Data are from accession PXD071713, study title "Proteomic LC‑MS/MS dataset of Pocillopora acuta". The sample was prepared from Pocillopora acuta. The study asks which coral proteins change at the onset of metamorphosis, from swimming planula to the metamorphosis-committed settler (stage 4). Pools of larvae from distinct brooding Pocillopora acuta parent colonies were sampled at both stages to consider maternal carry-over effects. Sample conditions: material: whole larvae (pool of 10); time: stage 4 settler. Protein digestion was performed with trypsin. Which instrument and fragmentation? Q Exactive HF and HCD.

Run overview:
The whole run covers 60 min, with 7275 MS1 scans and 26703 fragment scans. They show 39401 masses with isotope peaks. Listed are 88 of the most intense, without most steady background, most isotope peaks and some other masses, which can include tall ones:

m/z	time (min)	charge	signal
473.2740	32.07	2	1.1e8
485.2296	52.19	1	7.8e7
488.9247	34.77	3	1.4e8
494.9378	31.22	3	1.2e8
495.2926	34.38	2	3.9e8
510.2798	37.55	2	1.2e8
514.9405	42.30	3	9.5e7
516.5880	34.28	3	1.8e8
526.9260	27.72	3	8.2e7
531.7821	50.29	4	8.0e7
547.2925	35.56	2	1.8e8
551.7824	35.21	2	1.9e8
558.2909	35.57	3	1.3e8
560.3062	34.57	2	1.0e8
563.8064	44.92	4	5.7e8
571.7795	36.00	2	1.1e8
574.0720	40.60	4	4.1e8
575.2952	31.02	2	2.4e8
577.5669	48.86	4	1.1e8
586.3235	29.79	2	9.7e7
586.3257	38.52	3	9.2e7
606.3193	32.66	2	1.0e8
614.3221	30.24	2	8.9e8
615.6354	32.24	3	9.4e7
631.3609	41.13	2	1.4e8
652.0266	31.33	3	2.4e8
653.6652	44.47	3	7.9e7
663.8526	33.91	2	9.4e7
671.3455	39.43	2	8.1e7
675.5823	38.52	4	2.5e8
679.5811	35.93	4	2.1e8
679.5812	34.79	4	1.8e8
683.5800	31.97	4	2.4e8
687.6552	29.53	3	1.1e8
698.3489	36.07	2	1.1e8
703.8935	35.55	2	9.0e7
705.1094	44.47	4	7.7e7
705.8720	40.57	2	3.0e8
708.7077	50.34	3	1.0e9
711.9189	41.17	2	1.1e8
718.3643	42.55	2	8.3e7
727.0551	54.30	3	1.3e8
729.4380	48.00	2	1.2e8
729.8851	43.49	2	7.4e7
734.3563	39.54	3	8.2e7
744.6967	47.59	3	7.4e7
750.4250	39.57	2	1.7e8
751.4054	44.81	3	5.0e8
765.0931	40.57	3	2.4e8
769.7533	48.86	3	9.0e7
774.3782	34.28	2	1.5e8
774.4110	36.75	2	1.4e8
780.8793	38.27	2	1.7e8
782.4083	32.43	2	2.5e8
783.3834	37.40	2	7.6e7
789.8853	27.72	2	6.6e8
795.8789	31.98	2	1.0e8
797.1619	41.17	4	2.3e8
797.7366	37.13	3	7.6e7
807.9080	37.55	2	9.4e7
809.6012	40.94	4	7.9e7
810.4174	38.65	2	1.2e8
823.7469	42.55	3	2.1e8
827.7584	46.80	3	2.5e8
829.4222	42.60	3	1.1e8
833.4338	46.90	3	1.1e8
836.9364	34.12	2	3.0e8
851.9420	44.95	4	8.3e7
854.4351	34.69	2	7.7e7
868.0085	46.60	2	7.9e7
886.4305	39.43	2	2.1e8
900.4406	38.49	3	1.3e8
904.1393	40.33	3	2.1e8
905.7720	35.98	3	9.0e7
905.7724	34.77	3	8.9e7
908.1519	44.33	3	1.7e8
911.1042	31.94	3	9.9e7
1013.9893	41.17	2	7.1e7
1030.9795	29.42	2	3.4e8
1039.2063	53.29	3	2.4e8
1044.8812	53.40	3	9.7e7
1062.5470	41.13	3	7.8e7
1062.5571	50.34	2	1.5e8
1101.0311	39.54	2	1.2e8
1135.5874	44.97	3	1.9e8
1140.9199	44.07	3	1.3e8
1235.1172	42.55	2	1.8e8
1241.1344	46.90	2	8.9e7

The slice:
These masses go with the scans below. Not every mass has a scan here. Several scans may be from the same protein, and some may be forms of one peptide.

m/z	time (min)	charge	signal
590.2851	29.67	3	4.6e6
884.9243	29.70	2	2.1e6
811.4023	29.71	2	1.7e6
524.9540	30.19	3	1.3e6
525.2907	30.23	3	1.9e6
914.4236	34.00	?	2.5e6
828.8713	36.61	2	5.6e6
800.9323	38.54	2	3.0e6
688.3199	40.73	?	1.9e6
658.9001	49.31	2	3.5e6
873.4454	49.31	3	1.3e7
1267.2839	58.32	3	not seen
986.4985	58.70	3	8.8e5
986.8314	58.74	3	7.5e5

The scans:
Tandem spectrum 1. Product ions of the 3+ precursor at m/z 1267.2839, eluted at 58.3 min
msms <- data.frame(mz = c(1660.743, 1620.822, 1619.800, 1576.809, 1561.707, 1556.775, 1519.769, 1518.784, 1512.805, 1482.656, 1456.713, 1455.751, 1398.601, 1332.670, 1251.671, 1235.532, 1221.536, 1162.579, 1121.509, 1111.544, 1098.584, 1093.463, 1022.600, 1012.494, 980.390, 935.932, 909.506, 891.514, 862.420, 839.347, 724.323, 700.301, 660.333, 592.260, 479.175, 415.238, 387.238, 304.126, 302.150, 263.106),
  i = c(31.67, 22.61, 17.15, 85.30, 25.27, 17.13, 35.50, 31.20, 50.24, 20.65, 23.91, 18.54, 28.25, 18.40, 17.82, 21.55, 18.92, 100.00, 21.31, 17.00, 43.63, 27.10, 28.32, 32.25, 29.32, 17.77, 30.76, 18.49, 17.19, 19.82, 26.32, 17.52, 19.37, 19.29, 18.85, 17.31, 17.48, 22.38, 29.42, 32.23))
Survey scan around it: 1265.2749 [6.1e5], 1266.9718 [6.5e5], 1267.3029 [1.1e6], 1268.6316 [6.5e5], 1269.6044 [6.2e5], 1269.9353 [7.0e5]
Matched peaks: int. PFG 302.150; y5-H2O 592.260; y7 724.323; y8 839.347; b9 1121.509; y11 1162.579; b10 1235.532; y13 1332.670; b11 1398.601; b27-H2O²⁺ 1556.775; y15 1576.809; b13 1660.743
Matches:
1. FFGHEDQFLNYYVYLGNIPFGIPLIDGGM[Oxidation]NTTK at M+3 (75%)
2. FFGHEDQFLNYYVYLGN[Deamidated]IPFGIPLIDGGM[Oxidation]NTTK at M+2 (15%)

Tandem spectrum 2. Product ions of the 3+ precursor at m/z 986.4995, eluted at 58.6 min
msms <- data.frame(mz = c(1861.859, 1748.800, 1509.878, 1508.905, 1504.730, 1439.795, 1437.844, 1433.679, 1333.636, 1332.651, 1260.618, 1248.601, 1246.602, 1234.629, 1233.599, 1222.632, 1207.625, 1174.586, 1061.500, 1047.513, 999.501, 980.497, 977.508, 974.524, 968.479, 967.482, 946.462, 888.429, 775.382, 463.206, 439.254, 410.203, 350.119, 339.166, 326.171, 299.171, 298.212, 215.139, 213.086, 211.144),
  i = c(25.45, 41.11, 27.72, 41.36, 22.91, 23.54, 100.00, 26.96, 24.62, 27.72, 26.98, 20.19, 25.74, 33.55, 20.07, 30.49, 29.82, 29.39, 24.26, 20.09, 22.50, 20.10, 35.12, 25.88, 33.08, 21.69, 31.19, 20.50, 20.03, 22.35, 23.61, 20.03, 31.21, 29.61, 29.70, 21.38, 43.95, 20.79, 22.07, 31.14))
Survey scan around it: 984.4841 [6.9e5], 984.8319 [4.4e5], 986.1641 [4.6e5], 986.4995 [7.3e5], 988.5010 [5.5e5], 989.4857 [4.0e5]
Matched peaks: b3-NH3 339.166; b4-NH3 410.203; y15²⁺ 775.382; precursor-H2O³⁺ 980.497; y20-NH3²⁺ 1047.513; y23²⁺ 1222.632; y12 1260.618
Matches:
1. QNLASSFVNSFVNAAFGADKLLTEDGNK (55%)
2. anything else (45%)

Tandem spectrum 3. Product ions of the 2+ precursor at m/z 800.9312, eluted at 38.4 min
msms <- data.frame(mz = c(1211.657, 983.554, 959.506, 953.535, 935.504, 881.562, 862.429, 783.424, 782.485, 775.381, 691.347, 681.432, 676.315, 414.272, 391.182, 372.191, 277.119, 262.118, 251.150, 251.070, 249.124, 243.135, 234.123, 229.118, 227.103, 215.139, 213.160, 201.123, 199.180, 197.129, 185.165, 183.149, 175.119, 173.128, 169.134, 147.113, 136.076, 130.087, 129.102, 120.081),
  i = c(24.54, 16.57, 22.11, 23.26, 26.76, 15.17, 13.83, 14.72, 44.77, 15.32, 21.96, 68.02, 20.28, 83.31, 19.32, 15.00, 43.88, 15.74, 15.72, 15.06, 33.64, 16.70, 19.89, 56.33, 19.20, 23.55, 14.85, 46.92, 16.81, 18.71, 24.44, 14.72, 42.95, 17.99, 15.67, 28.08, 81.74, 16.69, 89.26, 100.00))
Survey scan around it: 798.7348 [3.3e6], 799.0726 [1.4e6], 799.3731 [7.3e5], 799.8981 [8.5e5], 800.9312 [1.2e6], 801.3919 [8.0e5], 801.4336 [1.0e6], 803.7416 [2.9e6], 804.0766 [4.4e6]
Matched peaks: imm(F) 120.081; y1-H2O 129.102; y1-NH3 130.087; y1 147.113; a2 249.124; b2 277.119; b3-H2O 372.191; y4 414.272; y7 681.432; y8 782.485; y9 881.562; y12 1211.657
Matches:
1. EFLSDQVTPGLPGLK (99%)

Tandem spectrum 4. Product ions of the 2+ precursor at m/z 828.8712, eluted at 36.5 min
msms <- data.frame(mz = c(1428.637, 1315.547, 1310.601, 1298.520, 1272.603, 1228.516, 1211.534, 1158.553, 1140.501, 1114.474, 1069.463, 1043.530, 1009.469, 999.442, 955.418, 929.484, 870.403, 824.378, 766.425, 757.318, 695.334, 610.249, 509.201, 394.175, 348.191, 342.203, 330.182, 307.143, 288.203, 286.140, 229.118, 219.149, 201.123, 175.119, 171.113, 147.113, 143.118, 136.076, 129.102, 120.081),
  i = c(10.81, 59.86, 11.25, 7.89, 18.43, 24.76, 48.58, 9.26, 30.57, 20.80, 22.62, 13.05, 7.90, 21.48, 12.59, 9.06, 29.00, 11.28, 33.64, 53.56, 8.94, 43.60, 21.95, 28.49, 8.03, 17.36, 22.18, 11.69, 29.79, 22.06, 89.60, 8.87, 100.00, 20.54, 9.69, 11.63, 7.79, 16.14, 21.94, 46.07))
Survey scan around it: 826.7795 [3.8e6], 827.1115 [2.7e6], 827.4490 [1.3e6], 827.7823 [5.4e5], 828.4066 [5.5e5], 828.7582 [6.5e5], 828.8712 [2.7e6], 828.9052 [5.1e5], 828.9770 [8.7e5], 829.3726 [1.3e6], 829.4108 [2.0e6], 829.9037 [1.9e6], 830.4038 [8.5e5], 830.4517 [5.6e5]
Matched peaks: imm(F) 120.081; y1-H2O 129.102; y1 147.113; a2 201.123; b2 229.118; y2 307.143; b3 342.203; y3 394.175; y4 509.201; y5 610.249; y6 757.318; y7 870.403; y8 999.442; y9 1114.474; y10 1228.516; y11-NH3 1298.520; y11 1315.547; y12 1428.637
Matches:
1. DLLSNDELFTDSC[Carbamidomethyl]K (99%)
Looks chimeric with: LSFVAANMEYEDIR (2+), giving y1 175.119; y2 288.203; b3 348.191; y5 695.334; y6 824.378; y7 955.418; y8 1069.463; y9 1140.501; y10 1211.534; y11 1310.601

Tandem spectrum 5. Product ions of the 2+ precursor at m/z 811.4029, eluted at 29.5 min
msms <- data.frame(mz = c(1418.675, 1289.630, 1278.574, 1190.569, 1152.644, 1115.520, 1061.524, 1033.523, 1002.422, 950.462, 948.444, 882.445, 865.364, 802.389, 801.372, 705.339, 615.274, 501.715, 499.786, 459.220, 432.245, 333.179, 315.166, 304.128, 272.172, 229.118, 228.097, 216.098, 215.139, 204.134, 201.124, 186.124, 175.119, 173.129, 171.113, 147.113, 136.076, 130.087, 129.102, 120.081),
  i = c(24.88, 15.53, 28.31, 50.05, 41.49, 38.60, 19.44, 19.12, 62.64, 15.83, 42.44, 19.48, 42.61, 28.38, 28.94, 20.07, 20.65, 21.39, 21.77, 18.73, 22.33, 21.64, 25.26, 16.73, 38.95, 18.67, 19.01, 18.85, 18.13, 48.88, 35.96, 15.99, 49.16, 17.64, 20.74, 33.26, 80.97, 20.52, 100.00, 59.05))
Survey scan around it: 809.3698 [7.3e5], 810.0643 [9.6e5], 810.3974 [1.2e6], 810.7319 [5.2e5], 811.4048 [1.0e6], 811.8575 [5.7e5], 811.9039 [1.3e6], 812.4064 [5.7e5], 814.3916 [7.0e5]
Matched peaks: imm(F) 120.081; y1-H2O 129.102; y1-NH3 130.087; y1 147.113; y2-H2O 186.124; y2 204.134; y3-H2O 315.166; y3 333.179; y4 432.245; b5 615.274; b7 801.372; b8 948.444; b9 1061.524; b10 1190.569; b11 1289.630; b12 1418.675
Matches:
1. REVDDSVFIEVEGK (99%)

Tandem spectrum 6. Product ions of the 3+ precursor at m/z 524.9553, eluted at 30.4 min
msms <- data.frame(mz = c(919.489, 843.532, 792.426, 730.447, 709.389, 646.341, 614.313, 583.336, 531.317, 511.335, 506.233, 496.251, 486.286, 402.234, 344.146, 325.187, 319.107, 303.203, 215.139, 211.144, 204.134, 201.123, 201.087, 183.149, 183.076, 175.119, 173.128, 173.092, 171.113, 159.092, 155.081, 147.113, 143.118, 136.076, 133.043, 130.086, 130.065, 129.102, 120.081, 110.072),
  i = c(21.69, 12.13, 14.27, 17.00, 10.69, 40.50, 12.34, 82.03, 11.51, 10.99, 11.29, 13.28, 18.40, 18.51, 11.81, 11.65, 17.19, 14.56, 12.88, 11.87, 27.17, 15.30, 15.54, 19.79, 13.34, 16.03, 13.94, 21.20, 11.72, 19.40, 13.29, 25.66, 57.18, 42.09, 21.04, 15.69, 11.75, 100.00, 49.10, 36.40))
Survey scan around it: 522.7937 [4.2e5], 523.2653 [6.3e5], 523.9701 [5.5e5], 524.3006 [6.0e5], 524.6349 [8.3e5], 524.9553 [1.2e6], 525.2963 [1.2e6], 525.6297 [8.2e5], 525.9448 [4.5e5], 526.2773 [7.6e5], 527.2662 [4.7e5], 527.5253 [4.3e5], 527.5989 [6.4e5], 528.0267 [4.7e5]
Matched peaks: y1-H2O 129.102; y1-NH3 130.086; y1 147.113; a2 173.092; b2-H2O 183.076; b2 201.087; y2 204.134; y3 303.203; int. DDL 344.146; y5 531.317; y6 646.341; b7-H2O 709.389
Matches:
1. EAGIKVETVDDLVGK (90%)

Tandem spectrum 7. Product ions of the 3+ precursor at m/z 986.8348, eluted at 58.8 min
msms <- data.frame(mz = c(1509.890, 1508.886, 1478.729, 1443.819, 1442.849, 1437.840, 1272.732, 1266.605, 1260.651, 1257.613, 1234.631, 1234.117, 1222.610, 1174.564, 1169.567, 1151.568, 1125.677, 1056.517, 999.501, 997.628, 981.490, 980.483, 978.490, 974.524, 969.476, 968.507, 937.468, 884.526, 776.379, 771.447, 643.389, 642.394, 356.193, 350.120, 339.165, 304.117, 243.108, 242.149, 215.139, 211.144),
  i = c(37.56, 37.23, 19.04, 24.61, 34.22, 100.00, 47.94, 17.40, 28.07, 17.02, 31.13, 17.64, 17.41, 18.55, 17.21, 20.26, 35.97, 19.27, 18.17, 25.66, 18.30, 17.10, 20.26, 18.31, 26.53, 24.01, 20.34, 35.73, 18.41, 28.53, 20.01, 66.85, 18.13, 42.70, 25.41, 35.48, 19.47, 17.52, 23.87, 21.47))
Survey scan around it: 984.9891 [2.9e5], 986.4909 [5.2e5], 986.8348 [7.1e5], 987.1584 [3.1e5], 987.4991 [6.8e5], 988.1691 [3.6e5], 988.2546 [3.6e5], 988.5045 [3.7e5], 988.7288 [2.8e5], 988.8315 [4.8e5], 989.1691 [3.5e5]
Matched peaks: b2 243.108; b3-NH3 339.165; b3 356.193; y7 776.379; y19²⁺ 999.501; y20²⁺ 1056.517; y24-H2O²⁺ 1257.613; y12 1260.651; y24²⁺ 1266.605; y14 1478.729
Matches:
1. QNLASSFVNSFVN[Deamidated]AAFGADKLLTEDGNK (40%)
2. QNLASSFVNSFVNAAFGADKLLTEDGNK at M+1 (30%)
3. QNLASSFVN[Deamidated]SFVNAAFGADKLLTEDGNK (10%)
4. anything else (20%)

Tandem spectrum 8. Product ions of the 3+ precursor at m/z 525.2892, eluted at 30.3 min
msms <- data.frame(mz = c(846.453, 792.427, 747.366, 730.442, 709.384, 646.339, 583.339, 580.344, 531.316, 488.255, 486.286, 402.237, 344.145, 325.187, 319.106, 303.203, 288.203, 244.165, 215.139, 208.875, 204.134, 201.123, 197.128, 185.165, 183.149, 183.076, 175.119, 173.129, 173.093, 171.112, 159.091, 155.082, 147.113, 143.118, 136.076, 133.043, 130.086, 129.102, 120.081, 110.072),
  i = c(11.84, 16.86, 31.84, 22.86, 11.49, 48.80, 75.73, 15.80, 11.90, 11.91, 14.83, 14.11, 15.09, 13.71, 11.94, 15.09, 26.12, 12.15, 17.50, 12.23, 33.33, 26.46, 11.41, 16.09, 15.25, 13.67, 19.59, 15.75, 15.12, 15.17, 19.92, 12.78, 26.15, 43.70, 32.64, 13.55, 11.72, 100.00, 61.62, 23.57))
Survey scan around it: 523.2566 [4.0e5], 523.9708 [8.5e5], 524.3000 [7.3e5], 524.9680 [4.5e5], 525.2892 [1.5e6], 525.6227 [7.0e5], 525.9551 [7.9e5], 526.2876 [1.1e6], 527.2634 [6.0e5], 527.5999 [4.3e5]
Matched peaks: y1-H2O 129.102; y1-NH3 130.086; y1 147.113; a2 173.093; b2-H2O 183.076; y2 204.134; y3 303.203; int. DDL 344.145; y9²⁺ 488.255; y5 531.316; b6-H2O 580.344; y6 646.339; b7-H2O 709.384; y8 846.453
Matches:
1. EAGIKVETVDDLVGK at M+1 (99%)

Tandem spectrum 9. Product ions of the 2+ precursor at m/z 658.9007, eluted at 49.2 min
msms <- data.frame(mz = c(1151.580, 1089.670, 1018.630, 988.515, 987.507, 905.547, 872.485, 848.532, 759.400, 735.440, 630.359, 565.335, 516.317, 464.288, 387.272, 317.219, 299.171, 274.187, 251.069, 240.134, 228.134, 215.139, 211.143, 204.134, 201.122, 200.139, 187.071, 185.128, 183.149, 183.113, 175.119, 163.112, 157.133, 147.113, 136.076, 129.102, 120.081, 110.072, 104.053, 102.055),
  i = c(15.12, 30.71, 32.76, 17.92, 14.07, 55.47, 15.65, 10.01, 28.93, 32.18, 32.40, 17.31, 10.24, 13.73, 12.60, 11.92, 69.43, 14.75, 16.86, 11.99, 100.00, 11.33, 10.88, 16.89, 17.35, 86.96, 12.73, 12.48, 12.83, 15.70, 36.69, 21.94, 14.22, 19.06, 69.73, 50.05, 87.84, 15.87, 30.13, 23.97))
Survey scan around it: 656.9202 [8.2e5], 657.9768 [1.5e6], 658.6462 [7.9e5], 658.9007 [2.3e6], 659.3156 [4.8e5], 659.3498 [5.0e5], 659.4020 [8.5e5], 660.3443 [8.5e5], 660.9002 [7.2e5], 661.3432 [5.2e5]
Matched peaks: imm(F) 120.081; y1-H2O 129.102; y1 147.113; int. LA-CO 157.133; int. LA 185.128; a2 200.139; y2 204.134; int. LT 215.139; b2 228.134; b3 299.171; y3 317.219; y4 464.288; y5 565.335; y7 735.440; y8 848.532; y9 905.547; y10 1018.630; y11 1089.670
Matches:
1. NLALGLGLTFLGK (99%)
Looks chimeric with: ADMFAEGVYDLENEIVR (3+), giving y1 175.119; b2 187.071; y2 274.187; y3 387.272; y4 516.317; y5 630.359; y6 759.400; y7 872.485; y8 987.507

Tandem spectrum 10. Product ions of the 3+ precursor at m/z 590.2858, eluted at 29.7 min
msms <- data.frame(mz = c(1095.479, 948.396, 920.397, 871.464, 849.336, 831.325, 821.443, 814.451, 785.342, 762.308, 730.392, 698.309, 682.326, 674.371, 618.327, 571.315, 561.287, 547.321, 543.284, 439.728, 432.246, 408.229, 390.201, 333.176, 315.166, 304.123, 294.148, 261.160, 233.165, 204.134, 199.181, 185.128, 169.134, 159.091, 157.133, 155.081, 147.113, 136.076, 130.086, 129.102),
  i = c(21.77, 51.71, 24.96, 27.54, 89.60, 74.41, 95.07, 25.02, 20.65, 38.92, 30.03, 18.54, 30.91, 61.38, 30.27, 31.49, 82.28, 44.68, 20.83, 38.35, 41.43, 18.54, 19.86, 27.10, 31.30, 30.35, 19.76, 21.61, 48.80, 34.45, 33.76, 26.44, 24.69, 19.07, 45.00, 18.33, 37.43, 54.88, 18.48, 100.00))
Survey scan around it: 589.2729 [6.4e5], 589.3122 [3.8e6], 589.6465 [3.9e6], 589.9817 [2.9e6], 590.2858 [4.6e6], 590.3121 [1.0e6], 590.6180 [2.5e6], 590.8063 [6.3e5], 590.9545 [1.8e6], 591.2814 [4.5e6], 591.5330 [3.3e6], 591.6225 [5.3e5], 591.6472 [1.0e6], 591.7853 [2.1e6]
Compared with scan 5, the neutral mass is about 147.04 Da heavier. The peaks in common include that scan's y1, y2, y3 and y4. Shifted by that mass: that scan's b5 to 762.308 (b6 here), b8 to 1095.479 (b9 here).
Matched peaks: y1-H2O 129.102; y1-NH3 130.086; y1 147.113; y2 204.134; int. FI-CO 233.165; int. FI 261.160; y3-H2O 315.166; y3 333.176; int. FIE 390.201; y4 432.246; y5 561.287; y6 674.371; b6-CH4SO 698.309; b6 762.308; b7-CH4SO 785.342; y7 821.443; b7-H2O 831.325; b7 849.336; b9 1095.479
Matches:
1. M[Oxidation]REVDDSVFIEVEGK (99%)

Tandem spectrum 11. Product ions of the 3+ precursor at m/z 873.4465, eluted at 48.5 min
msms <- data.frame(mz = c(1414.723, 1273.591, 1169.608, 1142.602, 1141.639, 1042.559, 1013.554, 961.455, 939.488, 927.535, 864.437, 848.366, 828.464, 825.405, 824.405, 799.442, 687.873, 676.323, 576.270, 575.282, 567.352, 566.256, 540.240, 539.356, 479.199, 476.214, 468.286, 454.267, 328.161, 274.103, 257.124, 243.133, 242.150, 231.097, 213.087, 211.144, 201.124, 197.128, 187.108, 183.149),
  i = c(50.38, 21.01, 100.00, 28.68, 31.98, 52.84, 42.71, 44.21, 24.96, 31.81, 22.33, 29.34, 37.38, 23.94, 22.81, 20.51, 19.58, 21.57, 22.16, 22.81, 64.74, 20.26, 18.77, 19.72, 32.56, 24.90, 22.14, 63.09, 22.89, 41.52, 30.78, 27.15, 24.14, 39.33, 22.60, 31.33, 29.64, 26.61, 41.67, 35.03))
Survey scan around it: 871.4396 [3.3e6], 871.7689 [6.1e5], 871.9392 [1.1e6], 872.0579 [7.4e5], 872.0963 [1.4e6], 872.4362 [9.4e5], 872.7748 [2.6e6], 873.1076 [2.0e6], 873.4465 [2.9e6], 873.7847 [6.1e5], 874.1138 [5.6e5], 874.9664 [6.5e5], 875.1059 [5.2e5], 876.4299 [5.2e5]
Matched peaks: -
Matches: not identified

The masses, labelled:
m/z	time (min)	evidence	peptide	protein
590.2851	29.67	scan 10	M[Oxidation]REVDDSVFIEVEGK	Translationally-controlled tumor protein homolog (A0A3M6V4F1)
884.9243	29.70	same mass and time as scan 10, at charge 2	M[Oxidation]REVDDSVFIEVEGK	Translationally-controlled tumor protein homolog (A0A3M6V4F1)
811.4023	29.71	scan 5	REVDDSVFIEVEGK	Translationally-controlled tumor protein homolog (A0A3M6V4F1)
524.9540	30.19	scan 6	EAGIKVETVDDLVGK	Electron transfer flavoprotein subunit beta (A0A3M6TPX7)
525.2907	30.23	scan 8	EAGIKVETVDDLVGK at M+1	Electron transfer flavoprotein subunit beta (A0A3M6TPX7)
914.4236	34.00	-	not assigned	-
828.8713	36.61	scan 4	DLLSNDELFTDSC[Carbamidomethyl]K	Translationally-controlled tumor protein homolog (A0A3M6V4F1)
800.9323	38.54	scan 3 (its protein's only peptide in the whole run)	EFLSDQVTPGLPGLK	NADH dehydrogenase [ubiquinone] 1 alpha subcomplex subunit 9, mitochondrial (A0A3M6T5C8) (rests on one peptide)
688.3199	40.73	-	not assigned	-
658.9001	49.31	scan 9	NLALGLGLTFLGK	26S proteasome non-ATPase regulatory subunit 2 (A0A3M6T9H8)
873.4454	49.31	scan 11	not assigned	-
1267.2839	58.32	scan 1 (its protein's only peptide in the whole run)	FFGHEDQFLNYYVYLGNIPFGIPLIDGGM[Oxidation]NTTK at M+3 (uncertain)	NADH dehydrogenase [ubiquinone] 1 alpha subcomplex subunit 9, mitochondrial (A0A3M6T5C8) (rests on one peptide)
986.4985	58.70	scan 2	QNLASSFVNSFVNAAFGADKLLTEDGNK (uncertain)	26S proteasome non-ATPase regulatory subunit 2 (A0A3M6T9H8), if the peptide is right
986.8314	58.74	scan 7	QNLASSFVNSFVN[Deamidated]AAFGADKLLTEDGNK (only a guess)	26S proteasome non-ATPase regulatory subunit 2 (A0A3M6T9H8), if the peptide is right

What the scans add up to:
- Scans 1 and 3: 2 peptides of NADH dehydrogenase [ubiquinone] 1 alpha subcomplex subunit 9, mitochondrial (pdam_00014986, A0A3M6T5C8, Pocillopora damicornis). These scans cover residues 179-211 and 296-310 of its 355 residues.
- Scans 4, 5 and 10: 3 peptides of Translationally-controlled tumor protein homolog (pdam_00014299, A0A3M6V4F1, Pocillopora damicornis). These scans cover residues 6-34 of its 496 residues.